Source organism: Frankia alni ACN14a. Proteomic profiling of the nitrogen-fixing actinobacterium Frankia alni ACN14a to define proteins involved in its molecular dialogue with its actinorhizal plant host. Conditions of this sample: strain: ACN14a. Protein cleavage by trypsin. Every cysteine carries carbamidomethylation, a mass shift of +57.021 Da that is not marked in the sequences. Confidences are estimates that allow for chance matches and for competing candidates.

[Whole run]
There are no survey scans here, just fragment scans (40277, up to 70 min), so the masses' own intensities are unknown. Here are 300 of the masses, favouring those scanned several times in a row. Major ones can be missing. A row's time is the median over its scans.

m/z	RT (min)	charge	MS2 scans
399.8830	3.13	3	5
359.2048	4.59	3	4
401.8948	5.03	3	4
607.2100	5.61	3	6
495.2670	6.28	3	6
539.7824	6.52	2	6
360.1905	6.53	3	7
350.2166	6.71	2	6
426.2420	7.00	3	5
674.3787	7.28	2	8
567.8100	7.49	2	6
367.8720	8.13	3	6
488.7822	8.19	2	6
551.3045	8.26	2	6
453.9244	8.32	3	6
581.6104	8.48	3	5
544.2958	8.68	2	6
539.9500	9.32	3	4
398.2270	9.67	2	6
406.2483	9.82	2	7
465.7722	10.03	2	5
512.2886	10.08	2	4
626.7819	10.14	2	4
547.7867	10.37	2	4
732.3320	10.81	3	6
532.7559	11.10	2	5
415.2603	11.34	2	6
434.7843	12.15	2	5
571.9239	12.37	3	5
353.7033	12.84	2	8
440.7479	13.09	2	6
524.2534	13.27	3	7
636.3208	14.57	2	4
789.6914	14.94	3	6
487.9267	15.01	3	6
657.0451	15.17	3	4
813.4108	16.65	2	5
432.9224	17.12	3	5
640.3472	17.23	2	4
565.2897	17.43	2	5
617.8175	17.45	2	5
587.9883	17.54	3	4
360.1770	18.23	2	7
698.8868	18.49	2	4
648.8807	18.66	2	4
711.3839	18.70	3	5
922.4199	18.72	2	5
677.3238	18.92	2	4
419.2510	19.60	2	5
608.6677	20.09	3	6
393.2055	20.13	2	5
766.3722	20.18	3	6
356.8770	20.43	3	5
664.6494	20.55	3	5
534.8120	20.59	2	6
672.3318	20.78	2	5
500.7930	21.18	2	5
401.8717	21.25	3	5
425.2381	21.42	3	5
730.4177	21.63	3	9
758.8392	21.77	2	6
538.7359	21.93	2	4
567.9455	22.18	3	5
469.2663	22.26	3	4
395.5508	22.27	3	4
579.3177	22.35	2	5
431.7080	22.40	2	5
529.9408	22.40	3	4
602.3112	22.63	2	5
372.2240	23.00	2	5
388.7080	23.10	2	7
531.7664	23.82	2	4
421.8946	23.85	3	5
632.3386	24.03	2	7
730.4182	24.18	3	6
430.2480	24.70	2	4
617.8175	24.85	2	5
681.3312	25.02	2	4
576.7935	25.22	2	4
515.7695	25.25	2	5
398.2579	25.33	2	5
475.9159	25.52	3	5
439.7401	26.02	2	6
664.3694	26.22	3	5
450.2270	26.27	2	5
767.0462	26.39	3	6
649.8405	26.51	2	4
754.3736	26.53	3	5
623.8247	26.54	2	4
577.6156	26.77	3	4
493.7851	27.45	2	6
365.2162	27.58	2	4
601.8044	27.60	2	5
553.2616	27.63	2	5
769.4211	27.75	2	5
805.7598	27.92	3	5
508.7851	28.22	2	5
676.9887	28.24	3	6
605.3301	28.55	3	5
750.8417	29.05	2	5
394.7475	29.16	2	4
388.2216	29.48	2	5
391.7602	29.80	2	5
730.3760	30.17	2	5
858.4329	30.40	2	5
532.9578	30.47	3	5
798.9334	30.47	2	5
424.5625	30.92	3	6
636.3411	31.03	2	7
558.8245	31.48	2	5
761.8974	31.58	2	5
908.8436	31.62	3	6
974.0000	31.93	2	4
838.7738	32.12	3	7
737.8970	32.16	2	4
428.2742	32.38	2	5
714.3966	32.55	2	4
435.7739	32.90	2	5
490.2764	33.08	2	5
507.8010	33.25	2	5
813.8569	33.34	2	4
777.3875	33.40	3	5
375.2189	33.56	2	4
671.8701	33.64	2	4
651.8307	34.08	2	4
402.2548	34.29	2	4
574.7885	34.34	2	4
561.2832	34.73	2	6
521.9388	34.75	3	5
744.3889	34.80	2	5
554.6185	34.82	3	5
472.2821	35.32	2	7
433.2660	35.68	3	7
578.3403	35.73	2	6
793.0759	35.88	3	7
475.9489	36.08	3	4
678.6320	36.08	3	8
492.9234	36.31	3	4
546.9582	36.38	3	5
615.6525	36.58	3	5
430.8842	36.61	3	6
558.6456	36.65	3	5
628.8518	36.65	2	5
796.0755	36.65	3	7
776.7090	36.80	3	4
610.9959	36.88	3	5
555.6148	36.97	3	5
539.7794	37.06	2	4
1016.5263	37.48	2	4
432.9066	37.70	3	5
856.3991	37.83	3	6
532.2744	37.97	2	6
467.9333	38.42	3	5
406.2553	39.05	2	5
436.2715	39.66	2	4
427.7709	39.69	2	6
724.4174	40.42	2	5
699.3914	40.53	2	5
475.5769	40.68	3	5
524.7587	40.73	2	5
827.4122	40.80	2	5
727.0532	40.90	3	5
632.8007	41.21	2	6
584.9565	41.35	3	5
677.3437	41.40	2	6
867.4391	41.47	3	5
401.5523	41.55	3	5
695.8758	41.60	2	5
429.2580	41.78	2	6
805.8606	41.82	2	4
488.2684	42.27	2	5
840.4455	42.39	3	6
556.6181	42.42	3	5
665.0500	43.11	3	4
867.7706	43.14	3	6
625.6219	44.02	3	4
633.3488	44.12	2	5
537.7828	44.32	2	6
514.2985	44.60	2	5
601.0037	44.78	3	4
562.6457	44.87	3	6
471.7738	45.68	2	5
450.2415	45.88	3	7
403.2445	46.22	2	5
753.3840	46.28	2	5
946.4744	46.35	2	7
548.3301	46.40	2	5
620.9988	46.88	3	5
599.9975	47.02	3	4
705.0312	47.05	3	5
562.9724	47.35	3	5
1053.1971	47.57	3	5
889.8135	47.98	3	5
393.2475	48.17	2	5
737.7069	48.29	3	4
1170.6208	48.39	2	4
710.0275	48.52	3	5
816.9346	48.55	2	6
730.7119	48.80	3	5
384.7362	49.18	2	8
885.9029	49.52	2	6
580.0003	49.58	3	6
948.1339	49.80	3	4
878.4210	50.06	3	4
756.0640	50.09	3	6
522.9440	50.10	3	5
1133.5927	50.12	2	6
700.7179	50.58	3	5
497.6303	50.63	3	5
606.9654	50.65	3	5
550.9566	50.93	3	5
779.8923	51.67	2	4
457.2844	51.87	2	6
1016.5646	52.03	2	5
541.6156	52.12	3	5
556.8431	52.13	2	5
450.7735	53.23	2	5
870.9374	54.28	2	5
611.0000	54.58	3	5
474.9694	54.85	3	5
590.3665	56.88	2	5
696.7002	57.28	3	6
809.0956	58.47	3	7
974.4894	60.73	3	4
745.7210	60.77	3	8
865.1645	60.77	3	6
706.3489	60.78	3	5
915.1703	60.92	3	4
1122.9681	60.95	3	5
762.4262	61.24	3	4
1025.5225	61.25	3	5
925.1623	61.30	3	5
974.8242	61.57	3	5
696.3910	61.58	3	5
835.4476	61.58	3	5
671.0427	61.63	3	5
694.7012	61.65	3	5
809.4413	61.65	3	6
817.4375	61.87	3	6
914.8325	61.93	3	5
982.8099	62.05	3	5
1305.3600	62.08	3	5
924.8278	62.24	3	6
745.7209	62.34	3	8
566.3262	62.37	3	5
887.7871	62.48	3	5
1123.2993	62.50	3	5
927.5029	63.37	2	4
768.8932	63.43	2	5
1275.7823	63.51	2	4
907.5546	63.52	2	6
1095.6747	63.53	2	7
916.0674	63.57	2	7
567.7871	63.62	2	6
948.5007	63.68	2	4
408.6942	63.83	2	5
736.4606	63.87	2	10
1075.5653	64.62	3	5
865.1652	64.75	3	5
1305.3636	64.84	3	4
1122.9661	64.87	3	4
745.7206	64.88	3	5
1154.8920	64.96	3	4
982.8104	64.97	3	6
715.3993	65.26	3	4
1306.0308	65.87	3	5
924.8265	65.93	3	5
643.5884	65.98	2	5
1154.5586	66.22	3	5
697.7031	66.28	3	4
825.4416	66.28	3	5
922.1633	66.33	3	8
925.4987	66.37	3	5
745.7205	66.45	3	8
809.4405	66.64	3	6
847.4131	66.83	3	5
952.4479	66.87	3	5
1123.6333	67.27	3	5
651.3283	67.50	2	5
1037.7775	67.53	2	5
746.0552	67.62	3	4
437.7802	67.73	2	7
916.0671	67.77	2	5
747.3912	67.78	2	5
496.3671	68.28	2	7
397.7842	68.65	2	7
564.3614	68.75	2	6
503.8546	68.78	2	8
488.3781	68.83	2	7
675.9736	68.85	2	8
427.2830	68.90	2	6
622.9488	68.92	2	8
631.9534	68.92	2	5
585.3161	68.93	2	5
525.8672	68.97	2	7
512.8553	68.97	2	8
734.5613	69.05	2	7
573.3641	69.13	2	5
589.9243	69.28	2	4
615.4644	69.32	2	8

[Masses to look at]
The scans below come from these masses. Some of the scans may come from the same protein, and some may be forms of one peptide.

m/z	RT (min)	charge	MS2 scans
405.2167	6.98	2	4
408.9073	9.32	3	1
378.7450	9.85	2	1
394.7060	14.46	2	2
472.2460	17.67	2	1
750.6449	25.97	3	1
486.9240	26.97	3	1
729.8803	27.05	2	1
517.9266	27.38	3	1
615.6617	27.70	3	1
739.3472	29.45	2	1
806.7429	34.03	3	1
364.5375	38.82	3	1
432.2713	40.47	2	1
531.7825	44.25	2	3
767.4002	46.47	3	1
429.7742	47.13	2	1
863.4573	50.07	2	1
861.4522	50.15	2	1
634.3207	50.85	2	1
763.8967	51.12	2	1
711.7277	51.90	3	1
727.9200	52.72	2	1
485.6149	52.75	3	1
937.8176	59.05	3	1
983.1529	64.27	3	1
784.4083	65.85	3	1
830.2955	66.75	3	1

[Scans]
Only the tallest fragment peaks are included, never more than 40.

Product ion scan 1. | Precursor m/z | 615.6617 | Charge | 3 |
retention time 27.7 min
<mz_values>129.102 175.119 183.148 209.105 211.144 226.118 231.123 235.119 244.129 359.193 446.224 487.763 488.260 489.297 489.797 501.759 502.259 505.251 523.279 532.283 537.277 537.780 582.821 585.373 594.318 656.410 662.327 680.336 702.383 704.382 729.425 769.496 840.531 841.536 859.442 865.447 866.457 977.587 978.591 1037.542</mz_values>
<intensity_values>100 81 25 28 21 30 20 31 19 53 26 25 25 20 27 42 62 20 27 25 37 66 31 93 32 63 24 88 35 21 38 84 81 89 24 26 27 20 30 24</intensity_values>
Sequence: KPLSVVAAHFDPHSPDK - 0.60
Explained peaks: y1-H2O = 129.102, y2-H2O = 244.129, y3 = 359.193, y4 = 446.224, y6-H2O = 662.327, y6 = 680.336

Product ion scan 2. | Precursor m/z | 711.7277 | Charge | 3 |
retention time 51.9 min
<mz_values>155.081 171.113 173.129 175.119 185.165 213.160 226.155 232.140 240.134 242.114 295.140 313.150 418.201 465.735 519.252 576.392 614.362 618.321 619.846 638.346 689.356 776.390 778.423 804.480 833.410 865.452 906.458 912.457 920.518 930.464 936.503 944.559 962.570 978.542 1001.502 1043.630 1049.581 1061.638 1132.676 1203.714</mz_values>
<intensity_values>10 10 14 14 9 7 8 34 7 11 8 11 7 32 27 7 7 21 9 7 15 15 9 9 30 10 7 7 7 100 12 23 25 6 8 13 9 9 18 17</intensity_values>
Sequence: LVLLHLDGTVAAPGSAVTADGR - 0.99
Explained peaks: internal PG = 155.081, internal VA = 171.113, y1 = 175.119, a2 = 185.165, b2 = 213.160, y2 = 232.140, internal AAP = 240.134, internal PGS = 242.114, internal APGS = 313.150, y4 = 418.201, y10++ = 465.735, y5 = 519.252, b5 = 576.392, y6 = 618.321, y7 = 689.356, y8 = 776.390, y9 = 833.410, y10-H2O = 912.457, y10 = 930.464, b9-H2O = 944.559, b9 = 962.570, y11 = 1001.502, b10-H2O = 1043.630, b10 = 1061.638, b11 = 1132.676, b12 = 1203.714

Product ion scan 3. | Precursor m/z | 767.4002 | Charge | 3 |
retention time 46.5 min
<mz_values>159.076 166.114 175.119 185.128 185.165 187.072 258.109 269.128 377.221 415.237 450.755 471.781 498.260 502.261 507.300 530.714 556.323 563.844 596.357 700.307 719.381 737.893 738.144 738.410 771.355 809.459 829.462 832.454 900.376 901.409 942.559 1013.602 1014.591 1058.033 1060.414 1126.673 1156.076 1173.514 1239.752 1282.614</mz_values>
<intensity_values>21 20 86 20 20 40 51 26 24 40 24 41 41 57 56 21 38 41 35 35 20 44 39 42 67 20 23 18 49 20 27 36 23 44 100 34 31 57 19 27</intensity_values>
Sequence: IAPHRPDLLLLCEASDWHR at M+1 - 0.99
Explained peaks: internal AS = 159.076, y1 = 175.119, b2 = 185.128, b8++ = 450.755, y3 = 498.260, b9++ = 507.300, y8++ = 530.714, b10++ = 563.844, y5 = 700.307, y6 = 771.355, b9 = 1013.602, y17++ = 1058.033, y8 = 1060.414, b10 = 1126.673, y9 = 1173.514, b11 = 1239.752

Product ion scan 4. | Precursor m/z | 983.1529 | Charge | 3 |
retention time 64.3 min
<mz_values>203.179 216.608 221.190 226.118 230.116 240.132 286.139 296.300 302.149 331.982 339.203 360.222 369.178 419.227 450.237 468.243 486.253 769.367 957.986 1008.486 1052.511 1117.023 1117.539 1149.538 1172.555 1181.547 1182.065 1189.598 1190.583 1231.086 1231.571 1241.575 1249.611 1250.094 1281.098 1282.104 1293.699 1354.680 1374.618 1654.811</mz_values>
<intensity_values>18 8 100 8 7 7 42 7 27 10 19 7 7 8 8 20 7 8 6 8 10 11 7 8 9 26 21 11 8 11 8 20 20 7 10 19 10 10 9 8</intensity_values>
Sequence: none found

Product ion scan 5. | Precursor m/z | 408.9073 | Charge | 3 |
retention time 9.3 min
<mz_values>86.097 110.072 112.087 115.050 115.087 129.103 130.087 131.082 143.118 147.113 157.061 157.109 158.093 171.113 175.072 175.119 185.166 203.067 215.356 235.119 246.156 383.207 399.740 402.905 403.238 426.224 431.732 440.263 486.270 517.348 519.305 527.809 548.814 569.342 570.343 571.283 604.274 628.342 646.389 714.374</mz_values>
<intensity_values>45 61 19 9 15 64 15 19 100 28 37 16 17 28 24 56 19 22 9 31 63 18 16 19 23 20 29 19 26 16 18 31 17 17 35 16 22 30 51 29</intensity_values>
Sequence: LRSEIDHVKK - 0.70
Explained peaks: imm L/I = 86.097, imm H = 110.072, imm R-NH3 = 112.087, y1-H2O = 129.103, y1-NH3 = 130.087, y1 = 147.113, precursor-H2O+++ = 402.905, precursor-NH3+++ = 403.238, b7++ = 426.224, b4 = 486.270, b6 = 714.374

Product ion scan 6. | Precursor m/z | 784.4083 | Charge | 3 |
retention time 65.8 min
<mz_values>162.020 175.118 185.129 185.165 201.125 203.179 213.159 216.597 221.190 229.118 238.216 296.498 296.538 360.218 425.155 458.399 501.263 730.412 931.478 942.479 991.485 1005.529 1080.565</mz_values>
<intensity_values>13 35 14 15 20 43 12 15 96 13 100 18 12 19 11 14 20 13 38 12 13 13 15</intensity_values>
Sequence: unidentified

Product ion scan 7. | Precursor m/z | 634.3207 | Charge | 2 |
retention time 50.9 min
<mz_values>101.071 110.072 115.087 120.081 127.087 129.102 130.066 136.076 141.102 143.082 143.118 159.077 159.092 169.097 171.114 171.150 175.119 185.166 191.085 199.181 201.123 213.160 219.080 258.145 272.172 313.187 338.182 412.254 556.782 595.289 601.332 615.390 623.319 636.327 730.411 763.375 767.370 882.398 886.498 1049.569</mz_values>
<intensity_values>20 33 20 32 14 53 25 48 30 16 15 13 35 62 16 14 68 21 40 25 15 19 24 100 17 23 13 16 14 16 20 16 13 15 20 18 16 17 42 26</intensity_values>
Sequence: M[Oxidation]AYGVDLLVDR - 0.99
Explained peaks: imm Y = 136.076, y1 = 175.119, a2 = 191.085, b2 = 219.080, y5 = 615.390, y6 = 730.411, y8 = 886.498, y9 = 1049.569

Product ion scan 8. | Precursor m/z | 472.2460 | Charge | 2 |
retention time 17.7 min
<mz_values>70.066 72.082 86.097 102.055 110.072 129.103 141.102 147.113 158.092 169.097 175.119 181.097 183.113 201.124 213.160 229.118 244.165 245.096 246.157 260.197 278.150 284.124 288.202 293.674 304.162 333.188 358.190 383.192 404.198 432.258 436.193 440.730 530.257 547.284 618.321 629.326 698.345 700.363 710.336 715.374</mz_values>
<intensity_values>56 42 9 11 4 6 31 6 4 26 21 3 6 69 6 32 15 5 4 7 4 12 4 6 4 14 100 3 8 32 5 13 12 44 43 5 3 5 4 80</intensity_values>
Sequence: VEPADVSAR - 0.99
Explained peaks: imm P = 70.066, imm V = 72.082, imm E = 102.055, internal PA-CO = 141.102, y1-NH3 = 158.092, internal PA = 169.097, y1 = 175.119, a2 = 201.124, b2 = 229.118, y2 = 246.157, internal PAD = 284.124, y3 = 333.188, y7++ = 358.190, internal PADV = 383.192, y4 = 432.258, y5-NH3 = 530.257, y5 = 547.284, y6 = 618.321, y7 = 715.374

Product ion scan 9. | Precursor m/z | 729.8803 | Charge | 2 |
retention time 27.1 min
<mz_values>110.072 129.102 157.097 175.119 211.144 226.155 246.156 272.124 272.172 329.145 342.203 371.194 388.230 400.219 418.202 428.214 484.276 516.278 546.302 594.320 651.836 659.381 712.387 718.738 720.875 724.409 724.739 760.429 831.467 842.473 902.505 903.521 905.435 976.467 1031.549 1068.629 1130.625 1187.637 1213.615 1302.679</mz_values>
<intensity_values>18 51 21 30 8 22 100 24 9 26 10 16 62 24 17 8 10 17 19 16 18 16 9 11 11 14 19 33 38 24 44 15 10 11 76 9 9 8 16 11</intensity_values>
Sequence: GVDGVEAATLKGDAR - 0.99
Explained peaks: a2 = 129.102, b2 = 157.097, y1 = 175.119, y2 = 246.156, b3 = 272.124, b4 = 329.145, internal VDGV = 371.194, a5 = 400.219, y4 = 418.202, b5 = 428.214, y10++ = 516.278, y5 = 546.302, y12++ = 594.320, y13++ = 651.836, y6 = 659.381, precursor-H2O++ = 720.875, y7 = 760.429, y8 = 831.467, y9 = 902.505, y10 = 1031.549, y11 = 1130.625, y12 = 1187.637, b13 = 1213.615

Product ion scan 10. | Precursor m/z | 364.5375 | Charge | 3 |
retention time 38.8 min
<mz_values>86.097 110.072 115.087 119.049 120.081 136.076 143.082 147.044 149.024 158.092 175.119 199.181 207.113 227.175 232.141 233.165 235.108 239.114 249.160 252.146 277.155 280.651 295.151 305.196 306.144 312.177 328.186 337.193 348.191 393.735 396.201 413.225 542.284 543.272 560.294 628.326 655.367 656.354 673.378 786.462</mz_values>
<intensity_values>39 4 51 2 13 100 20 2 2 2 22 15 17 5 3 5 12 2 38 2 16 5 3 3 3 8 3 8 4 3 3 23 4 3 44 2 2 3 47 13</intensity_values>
Sequence: AAYLLFTHR - 0.99
Explained peaks: imm L/I = 86.097, imm H = 110.072, a2 = 115.087, imm F = 120.081, imm Y = 136.076, b2 = 143.082, y1-NH3 = 158.092, y1 = 175.119, internal LL-CO = 199.181, internal AY-CO = 207.113, internal LL = 227.175, internal AY = 235.108, internal TH = 239.114, internal YL-CO = 249.160, internal YL = 277.155, y4++ = 280.651, y2-NH3 = 295.151, b3 = 306.144, y2 = 312.177, y5-H2O++ = 328.186, y5++ = 337.193, internal AYL = 348.191, y6++ = 393.735, y3-NH3 = 396.201, y3 = 413.225, y4-H2O = 542.284, y4-NH3 = 543.272, y4 = 560.294, y5-H2O = 655.367, y5-NH3 = 656.354, y5 = 673.378, y6 = 786.462

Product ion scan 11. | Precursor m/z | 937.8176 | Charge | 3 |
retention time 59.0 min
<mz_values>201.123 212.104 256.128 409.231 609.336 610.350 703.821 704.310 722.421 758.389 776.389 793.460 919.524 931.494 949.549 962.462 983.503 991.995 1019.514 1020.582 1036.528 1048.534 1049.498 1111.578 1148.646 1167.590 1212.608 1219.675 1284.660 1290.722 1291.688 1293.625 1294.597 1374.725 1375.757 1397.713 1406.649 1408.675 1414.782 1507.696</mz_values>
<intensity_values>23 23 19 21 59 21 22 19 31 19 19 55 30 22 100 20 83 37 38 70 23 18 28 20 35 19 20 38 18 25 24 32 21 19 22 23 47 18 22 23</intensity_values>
Sequence: KAFETAGADASLEDIAAQAGVAIGTLYR at M+2 - 0.90
Explained peaks: internal SL = 201.123, y5 = 609.336, y12++ = 610.350, b14++ = 703.821, y6 = 722.421, b8-H2O = 758.389, b8 = 776.389, y7 = 793.460, y9 = 949.549, b10 = 962.462, y10 = 1020.582, b11 = 1049.498, y11 = 1148.646, y24++ = 1167.590, y12 = 1219.675, y13 = 1290.722, b14 = 1406.649

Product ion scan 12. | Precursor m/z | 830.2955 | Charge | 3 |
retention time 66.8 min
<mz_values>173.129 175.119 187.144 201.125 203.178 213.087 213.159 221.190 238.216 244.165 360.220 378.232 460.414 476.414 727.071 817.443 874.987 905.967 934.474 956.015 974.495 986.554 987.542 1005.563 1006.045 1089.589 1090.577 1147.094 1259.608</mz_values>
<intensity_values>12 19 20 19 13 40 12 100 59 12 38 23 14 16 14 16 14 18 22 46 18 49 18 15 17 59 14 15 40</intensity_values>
Sequence: none found

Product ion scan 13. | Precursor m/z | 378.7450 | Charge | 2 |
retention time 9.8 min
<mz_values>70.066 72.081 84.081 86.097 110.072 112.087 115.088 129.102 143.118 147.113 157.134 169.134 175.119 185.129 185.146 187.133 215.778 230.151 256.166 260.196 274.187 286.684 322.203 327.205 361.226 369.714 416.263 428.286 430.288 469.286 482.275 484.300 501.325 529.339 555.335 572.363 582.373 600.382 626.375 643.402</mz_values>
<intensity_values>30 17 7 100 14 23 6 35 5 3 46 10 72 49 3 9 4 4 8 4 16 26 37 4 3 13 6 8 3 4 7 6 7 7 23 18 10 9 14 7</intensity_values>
Sequence: LAAAVRR - 0.90; IAAAVRR - 0.10
Explained peaks (top candidate): imm V = 72.081, imm L/I = 86.097, imm R-NH3 = 112.087, a2 = 157.134, y1 = 175.119, b2 = 185.129, b3 = 256.166, y5++ = 286.684, y6++ = 322.203, b4 = 327.205, y3 = 430.288, y4-NH3 = 484.300, y4 = 501.325, y5-NH3 = 555.335, y5 = 572.363, b6 = 582.373, y6-NH3 = 626.375, y6 = 643.402

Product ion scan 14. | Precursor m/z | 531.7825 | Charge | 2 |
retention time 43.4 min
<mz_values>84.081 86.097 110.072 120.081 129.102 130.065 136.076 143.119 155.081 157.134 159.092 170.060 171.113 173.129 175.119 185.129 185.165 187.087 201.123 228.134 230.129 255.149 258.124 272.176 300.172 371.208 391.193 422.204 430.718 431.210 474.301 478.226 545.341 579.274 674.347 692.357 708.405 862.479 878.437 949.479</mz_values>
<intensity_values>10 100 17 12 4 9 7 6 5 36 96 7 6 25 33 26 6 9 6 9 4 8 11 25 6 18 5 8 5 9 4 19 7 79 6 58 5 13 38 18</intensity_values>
Sequence: IAWLTSTDR - 0.99
Explained peaks: imm L/I = 86.097, a2 = 157.134, imm W = 159.092, y1 = 175.119, b2 = 185.129, internal AW-CO = 230.129, internal AW = 258.124, internal WL-CO = 272.176, internal WL = 300.172, b3 = 371.208, y3 = 391.193, y7-H2O++ = 430.718, y7-NH3++ = 431.210, y4 = 478.226, y5 = 579.274, y6-H2O = 674.347, y6 = 692.357, y7 = 878.437, y8 = 949.479

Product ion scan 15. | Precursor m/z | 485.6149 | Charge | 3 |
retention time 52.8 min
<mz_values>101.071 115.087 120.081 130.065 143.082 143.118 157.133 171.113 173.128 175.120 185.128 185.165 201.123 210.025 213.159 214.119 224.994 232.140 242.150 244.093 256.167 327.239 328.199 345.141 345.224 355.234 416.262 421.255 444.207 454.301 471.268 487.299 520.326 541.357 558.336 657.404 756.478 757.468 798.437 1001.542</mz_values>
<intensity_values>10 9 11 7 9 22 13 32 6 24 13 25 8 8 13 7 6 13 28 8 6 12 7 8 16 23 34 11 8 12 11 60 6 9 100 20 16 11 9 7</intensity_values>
Sequence: VAAIVTDQVAAALGR - 0.99
Explained peaks: imm Q = 101.071, internal AA-CO = 115.087, internal AA = 143.082, a2 = 143.118, internal AI-CO = 157.133, b2 = 171.113, internal VT-CO = 173.128, y1 = 175.120, internal AI = 185.128, internal IV-CO = 185.165, internal VT = 201.123, internal IV = 213.159, internal AAA = 214.119, y2 = 232.140, b3 = 242.150, internal DQ = 244.093, internal AAI = 256.167, a4 = 327.239, y3-NH3 = 328.199, internal TDQ = 345.141, y3 = 345.224, b4 = 355.234, y4 = 416.262, internal VTDQ = 444.207, b5 = 454.301, y5 = 487.299, y6 = 558.336, y7 = 657.404, b8 = 798.437, y10 = 1001.542

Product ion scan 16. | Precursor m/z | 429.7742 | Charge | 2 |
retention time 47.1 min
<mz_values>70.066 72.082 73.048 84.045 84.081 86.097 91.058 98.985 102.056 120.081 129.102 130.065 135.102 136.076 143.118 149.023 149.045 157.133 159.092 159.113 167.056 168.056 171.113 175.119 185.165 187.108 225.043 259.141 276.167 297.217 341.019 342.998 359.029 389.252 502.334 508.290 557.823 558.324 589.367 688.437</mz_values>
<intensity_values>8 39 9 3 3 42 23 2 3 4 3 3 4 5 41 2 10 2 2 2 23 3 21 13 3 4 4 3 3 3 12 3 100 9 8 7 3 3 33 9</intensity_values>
Sequence: GLVSILTR - 0.99
Explained peaks: imm V = 72.082, imm L/I = 86.097, a2 = 143.118, internal VS-CO = 159.113, b2 = 171.113, y1 = 175.119, internal VS = 187.108, y2-NH3 = 259.141, y2 = 276.167, y3 = 389.252, y4 = 502.334, y5 = 589.367, y6 = 688.437

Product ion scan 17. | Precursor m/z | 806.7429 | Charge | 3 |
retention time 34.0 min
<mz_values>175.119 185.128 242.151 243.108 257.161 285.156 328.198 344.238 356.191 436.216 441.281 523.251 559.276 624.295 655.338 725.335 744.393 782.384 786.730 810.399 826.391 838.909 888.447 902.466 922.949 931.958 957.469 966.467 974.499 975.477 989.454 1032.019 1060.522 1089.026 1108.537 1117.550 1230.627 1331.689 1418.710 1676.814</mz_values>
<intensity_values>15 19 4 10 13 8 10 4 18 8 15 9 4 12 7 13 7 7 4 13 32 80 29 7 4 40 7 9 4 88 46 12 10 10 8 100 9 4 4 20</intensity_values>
Sequence: AIGGGLSSVGGGSSTIKYTTTSSSSR - 0.99
Explained peaks: y1 = 175.119, b2 = 185.128, b3 = 242.151, internal IGGG = 285.156, a5 = 328.198, b5 = 356.191, y4 = 436.216, y5 = 523.251, y10++ = 559.276, y6 = 624.295, y7 = 725.335, y16++ = 810.399, y8 = 826.391, y17++ = 838.909, y18++ = 888.447, y19-H2O++ = 922.949, y19++ = 931.958, y20-H2O++ = 966.467, y20++ = 975.477, y9 = 989.454, y21++ = 1032.019, y22++ = 1060.522, y23++ = 1089.026, y24-H2O++ = 1108.537, y10 = 1117.550, y11 = 1230.627, y12 = 1331.689, y13 = 1418.710, y17 = 1676.814

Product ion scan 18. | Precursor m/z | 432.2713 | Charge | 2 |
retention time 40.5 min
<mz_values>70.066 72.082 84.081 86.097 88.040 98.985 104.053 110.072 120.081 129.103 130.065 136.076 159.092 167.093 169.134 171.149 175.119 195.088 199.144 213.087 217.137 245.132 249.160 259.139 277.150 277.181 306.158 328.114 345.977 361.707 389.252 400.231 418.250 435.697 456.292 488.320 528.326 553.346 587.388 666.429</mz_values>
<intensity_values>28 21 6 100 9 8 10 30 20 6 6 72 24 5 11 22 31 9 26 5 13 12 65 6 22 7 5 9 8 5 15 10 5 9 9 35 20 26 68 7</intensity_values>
Sequence: LYVVLTR - 0.99
Explained peaks: imm V = 72.082, imm L/I = 86.097, imm Y = 136.076, internal VV-CO = 171.149, y1 = 175.119, internal VV = 199.144, a2 = 249.160, y3 = 389.252, y4 = 488.320, y5 = 587.388

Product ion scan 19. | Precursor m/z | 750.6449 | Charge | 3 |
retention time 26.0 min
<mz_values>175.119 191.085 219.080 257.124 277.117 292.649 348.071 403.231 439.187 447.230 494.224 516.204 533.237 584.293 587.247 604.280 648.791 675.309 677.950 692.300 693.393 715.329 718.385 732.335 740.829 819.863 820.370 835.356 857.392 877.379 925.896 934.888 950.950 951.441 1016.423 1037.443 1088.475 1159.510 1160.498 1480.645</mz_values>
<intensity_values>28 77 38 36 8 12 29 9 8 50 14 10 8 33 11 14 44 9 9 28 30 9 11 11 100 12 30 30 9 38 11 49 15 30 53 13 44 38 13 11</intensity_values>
Sequence: SMYDDGTPSHAACAAMHGSGAR - 0.99
Explained peaks: y1 = 175.119, a2 = 191.085, b2 = 219.080, y6++ = 292.649, y5 = 447.230, y6 = 584.293, y13++ = 648.791, y20+++ = 677.950, y14++ = 692.300, y7 = 715.329, y15++ = 740.829, y17++ = 819.863, y18++ = 877.379, y19-H2O++ = 925.896, y19++ = 934.888, y20++ = 1016.423, y11 = 1088.475, y12 = 1159.510, y15 = 1480.645

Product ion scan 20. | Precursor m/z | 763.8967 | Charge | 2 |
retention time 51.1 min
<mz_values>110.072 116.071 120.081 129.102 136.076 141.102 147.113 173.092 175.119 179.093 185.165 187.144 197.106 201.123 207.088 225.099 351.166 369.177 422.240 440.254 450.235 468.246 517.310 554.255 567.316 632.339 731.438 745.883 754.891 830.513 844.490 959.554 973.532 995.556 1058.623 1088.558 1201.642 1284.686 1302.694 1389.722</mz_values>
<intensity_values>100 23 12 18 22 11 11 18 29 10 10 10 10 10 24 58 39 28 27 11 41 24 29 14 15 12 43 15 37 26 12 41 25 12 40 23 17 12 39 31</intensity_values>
Sequence: HSTLDELVDTVAAR - 0.99
Explained peaks: imm H = 110.072, y1 = 175.119, a2 = 197.106, internal TV = 201.123, b2-H2O = 207.088, b2 = 225.099, y5 = 517.310, b5 = 554.255, y6 = 632.339, precursor-H2O++ = 754.891, y8 = 844.490, y9 = 973.532, y10 = 1088.558, y11 = 1201.642, y12-H2O = 1284.686, y12 = 1302.694, y13 = 1389.722

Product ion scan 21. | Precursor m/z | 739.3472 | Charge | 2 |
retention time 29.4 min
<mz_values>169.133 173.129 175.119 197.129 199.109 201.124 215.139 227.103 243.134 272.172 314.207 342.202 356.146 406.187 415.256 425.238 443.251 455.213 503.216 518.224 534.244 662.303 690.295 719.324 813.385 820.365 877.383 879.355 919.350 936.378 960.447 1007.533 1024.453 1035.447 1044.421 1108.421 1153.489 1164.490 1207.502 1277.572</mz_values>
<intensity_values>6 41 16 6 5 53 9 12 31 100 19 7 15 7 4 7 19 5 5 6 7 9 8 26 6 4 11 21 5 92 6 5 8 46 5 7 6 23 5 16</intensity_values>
Sequence: TVLEVGCGGAQCAR - 0.99
Explained peaks: a2 = 173.129, y1 = 175.119, b2 = 201.124, internal LE-CO = 215.139, internal LE = 243.134, b3 = 314.207, internal VLE = 342.202, y3 = 406.187, a4 = 415.256, b4-H2O = 425.238, b4 = 443.251, y10++ = 518.224, y4 = 534.244, y6 = 662.303, y7 = 719.324, y8 = 879.355, y9-NH3 = 919.350, y9 = 936.378, y10 = 1035.447, y11 = 1164.490, y12 = 1277.572
Likely also present: VPEEFGGAGM[Oxidation]TDPR (2+, m/z 739.83): b2 = 197.129, y2 = 272.172, b4 = 455.213, y8 = 820.365, y9 = 877.383, y10 = 1024.453, y11 = 1153.489, b12 = 1207.502

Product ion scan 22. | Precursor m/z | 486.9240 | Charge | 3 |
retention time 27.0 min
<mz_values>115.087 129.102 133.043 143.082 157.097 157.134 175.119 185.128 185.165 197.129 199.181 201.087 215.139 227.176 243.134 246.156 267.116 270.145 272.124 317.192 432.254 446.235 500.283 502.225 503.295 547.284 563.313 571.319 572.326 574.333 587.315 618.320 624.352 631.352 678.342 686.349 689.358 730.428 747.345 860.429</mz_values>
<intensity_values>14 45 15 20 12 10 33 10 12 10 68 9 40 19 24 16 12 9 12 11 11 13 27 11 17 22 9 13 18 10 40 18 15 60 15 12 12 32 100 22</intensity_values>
The same neutral mass as scan 9, at another charge and at about the same time. The peaks in common include that scan's b2, b3, y1 and y2.
Sequence: GVDGVEAATLKGDAR - 0.90
Explained peaks: a2 = 129.102, b2 = 157.097, y1 = 175.119, y2 = 246.156, b3 = 272.124
Likely also present: ELVGAATGVR (2+, m/z 486.78): b2 = 243.134, y4 = 432.254, y5 = 503.295, y6 = 574.333, y7 = 631.352

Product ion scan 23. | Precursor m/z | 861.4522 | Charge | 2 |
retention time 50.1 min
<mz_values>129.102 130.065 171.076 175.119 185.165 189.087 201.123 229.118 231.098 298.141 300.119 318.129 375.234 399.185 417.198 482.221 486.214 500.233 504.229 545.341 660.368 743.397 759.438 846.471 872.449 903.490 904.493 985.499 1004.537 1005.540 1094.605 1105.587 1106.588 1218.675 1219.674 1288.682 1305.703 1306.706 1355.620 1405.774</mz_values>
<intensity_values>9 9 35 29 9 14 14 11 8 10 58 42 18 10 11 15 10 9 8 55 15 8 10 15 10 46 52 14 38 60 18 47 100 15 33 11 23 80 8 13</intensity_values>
Sequence: STEVSLTTGSVDGLSIR - 0.99
Explained peaks: b2-H2O = 171.076, y1 = 175.119, b2 = 189.087, internal SL = 201.123, internal EV = 229.118, internal TE = 231.098, b3-H2O = 300.119, b3 = 318.129, y3 = 375.234, b4-H2O = 399.185, b4 = 417.198, b5 = 504.229, y5 = 545.341, y6 = 660.368, y7 = 759.438, y8 = 846.471, y9 = 903.490, y9 iso1 = 904.493, y10 = 1004.537, y11 = 1105.587, y12 = 1218.675, y13-NH3 = 1288.682, y13 = 1305.703

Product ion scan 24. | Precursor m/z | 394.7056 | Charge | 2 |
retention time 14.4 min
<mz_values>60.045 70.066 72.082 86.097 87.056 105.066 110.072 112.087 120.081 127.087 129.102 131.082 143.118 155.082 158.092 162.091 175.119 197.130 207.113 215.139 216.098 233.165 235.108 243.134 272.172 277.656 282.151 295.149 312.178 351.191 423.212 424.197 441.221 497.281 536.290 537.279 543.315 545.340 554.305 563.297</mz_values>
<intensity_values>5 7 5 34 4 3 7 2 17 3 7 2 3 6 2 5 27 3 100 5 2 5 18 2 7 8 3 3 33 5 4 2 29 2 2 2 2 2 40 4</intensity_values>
Sequence: GPAPAYGR - 0.90
Explained peaks: imm P = 70.066, imm R-NH3 = 112.087, a2 = 127.087, b2 = 155.082, y1-NH3 = 158.092, y1 = 175.119, y5++ = 282.151, y5 = 563.297

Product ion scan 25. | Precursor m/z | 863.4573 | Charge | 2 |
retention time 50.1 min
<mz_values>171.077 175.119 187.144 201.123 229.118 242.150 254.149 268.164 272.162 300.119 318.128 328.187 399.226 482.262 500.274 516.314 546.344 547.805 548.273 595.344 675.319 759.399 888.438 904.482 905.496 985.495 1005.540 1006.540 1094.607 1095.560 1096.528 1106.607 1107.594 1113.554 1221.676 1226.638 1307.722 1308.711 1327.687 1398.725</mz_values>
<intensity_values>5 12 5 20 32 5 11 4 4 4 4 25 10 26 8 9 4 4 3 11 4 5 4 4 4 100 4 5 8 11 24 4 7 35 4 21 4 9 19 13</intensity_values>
Sequence: DIVATIQPEQDEIVR - 0.99
Explained peaks: y1 = 175.119, a2 = 201.123, b2 = 229.118, internal IQ = 242.150, internal VAT-H2O = 254.149, internal VAT = 272.162, b3 = 328.187, b4 = 399.226, b5-H2O = 482.262, b5 = 500.274, y4 = 516.314, y9-H2O++ = 548.273, b6-H2O = 595.344, y6 = 759.399, y7 = 888.438, y8 = 985.495, b10 = 1095.560, y9-NH3 = 1096.528, y9 = 1113.554, y10 = 1226.638, y11 = 1327.687, y12 = 1398.725

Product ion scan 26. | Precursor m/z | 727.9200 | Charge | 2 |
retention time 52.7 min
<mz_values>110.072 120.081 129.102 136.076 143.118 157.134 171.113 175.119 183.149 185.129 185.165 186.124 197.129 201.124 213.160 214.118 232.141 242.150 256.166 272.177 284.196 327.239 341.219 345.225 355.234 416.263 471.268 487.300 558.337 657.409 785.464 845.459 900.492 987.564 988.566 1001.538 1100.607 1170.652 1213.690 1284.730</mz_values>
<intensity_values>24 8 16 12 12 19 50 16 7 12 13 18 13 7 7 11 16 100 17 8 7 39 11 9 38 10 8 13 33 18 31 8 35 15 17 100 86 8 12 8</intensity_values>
Same neutral mass as scan 15, in a different charge state and at about the same time. Shared peaks include scan 15's y1, y2, y3, y4, y5, y6, y7 and y10.
Sequence: VAAIVTDQVAAALGR - 0.99
Explained peaks: a2 = 143.118, internal AI-CO = 157.134, b2 = 171.113, y1 = 175.119, internal AI = 185.129, internal IV-CO = 185.165, internal VT = 201.124, internal IV = 213.160, internal AAA = 214.118, y2 = 232.141, b3 = 242.150, internal AAI = 256.166, internal AIV = 284.196, a4 = 327.239, y3 = 345.225, b4 = 355.234, y4 = 416.263, y5 = 487.300, y6 = 558.337, y7 = 657.409, y8 = 785.464, y9 = 900.492, y10 = 1001.538, y11 = 1100.607, y12 = 1213.690, y13 = 1284.730

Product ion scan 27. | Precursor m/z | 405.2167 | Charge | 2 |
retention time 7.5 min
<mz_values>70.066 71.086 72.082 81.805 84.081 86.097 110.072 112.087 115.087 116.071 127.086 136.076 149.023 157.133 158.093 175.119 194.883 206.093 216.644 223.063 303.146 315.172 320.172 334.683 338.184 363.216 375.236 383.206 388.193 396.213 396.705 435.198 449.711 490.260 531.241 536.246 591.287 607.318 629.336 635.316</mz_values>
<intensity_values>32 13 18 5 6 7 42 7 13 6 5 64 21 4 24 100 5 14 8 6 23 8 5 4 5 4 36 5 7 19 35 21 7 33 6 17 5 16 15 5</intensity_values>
Sequence: no peptide assigned

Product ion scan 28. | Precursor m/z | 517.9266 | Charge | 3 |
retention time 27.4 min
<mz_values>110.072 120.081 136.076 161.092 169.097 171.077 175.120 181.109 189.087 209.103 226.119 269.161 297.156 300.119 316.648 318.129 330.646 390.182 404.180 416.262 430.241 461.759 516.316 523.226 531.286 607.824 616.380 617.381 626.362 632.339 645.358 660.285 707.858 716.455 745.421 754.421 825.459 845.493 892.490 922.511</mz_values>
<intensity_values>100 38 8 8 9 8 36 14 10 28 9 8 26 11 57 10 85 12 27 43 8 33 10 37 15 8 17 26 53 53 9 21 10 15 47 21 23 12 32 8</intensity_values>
Sequence: HAEAGGHFLTDGALR - 0.99
Explained peaks: imm H = 110.072, imm F = 120.081, y1 = 175.120, a2 = 181.109, b2 = 209.103, b7++ = 330.646, b8++ = 404.180, y4 = 416.262, b6 = 523.226, y5 = 531.286, y6 = 632.339, b7 = 660.285, y14++ = 707.858, y7 = 745.421, y8 = 892.490

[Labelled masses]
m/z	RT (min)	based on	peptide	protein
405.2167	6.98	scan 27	not assigned	-
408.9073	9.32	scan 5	LRSEIDHVKK (uncertain)	KRT6A of Homo sapiens (or a close relative), a contaminant, if the peptide is right
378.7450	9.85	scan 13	LAAAVRR	ATP-dependent DNA helicase (Q0RJ65)
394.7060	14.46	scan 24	GPAPAYGR	Endonuclease/exonuclease/phosphatase domain-containing protein (Q0RM73)
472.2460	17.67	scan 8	VEPADVSAR	Uncharacterized protein (Q0RS36)
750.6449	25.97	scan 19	SMYDDGTPSHAACAAMHGSGAR	TetR-family transcriptional regulator (Q0RID1)
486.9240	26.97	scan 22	GVDGVEAATLKGDAR	ATP-dependent DNA helicase (Q0RJ65)
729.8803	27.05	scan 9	GVDGVEAATLKGDAR	ATP-dependent DNA helicase (Q0RJ65)
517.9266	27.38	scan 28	HAEAGGHFLTDGALR	ATP-dependent DNA helicase (Q0RJ65)
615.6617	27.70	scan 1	KPLSVVAAHFDPHSPDK (uncertain)	Endonuclease/exonuclease/phosphatase domain-containing protein (Q0RM73), if the peptide is right
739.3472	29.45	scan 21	TVLEVGCGGAQCAR	SAM-dependent methyltransferase (Q0RSN7)
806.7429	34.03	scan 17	AIGGGLSSVGGGSSTIKYTTTSSSSR	KRT6A of Homo sapiens (or a close relative), a contaminant
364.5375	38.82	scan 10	AAYLLFTHR	ATP-dependent DNA helicase (Q0RJ65)
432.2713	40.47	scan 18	LYVVLTR	ATP-dependent DNA helicase (Q0RJ65)
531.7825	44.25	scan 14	IAWLTSTDR	Uncharacterized protein (Q0RBB9)
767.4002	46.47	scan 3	IAPHRPDLLLLCEASDWHR at M+1	Endonuclease/exonuclease/phosphatase domain-containing protein (Q0RM73)
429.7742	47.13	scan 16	GLVSILTR	TetR-family transcriptional regulator (Q0RID1)
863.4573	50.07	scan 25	DIVATIQPEQDEIVR	ATP-dependent DNA helicase (Q0RJ65)
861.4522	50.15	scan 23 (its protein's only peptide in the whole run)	STEVSLTTGSVDGLSIR	Molybdenum binding protein putative transcriptional repressor for molybdate uptake (Q0RBV9) (rests on one peptide)
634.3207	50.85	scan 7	M[Oxidation]AYGVDLLVDR	Uncharacterized protein (Q0RS36)
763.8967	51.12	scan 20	HSTLDELVDTVAAR	ATP-dependent DNA helicase (Q0RJ65)
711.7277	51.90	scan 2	LVLLHLDGTVAAPGSAVTADGR	Uncharacterized protein (Q0RS36)
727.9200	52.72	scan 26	VAAIVTDQVAAALGR	ATP-dependent DNA helicase (Q0RJ65)
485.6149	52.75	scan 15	VAAIVTDQVAAALGR	ATP-dependent DNA helicase (Q0RJ65)
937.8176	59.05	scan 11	KAFETAGADASLEDIAAQAGVAIGTLYR at M+2	TetR-family transcriptional regulator (Q0RID1)
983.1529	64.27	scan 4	not assigned	-
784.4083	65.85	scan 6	not assigned	-
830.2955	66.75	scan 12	not assigned	-

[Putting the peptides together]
- Scans 2, 7 and 8: 3 peptides of Uncharacterized protein (FRAAL0963, Q0RS36). These scans cover residues 116-124, 181-191 and 272-293 of its 363 residues.
- Scans 3 and 24: 2 peptides of Endonuclease/exonuclease/phosphatase domain-containing protein (FRAAL2735, Q0RM73). These scans cover residues 33-51 and 166-173 of its 281 residues. Scan 1 may belong here too.
- Scans 9, 10, 13, 15, 18, 20, 22, 25, 26 and 28: 8 peptides of ATP-dependent DNA helicase (FRAAL3805, Q0RJ65). These scans cover residues 319-333, 358-366, 401-429, 494-515, 730-744 and 821-827 of its 866 residues.
- Scans 11, 16 and 19: 3 peptides of TetR-family transcriptional regulator (FRAAL4097, Q0RID1). These scans cover residues 37-64 and 117-146 of its 209 residues.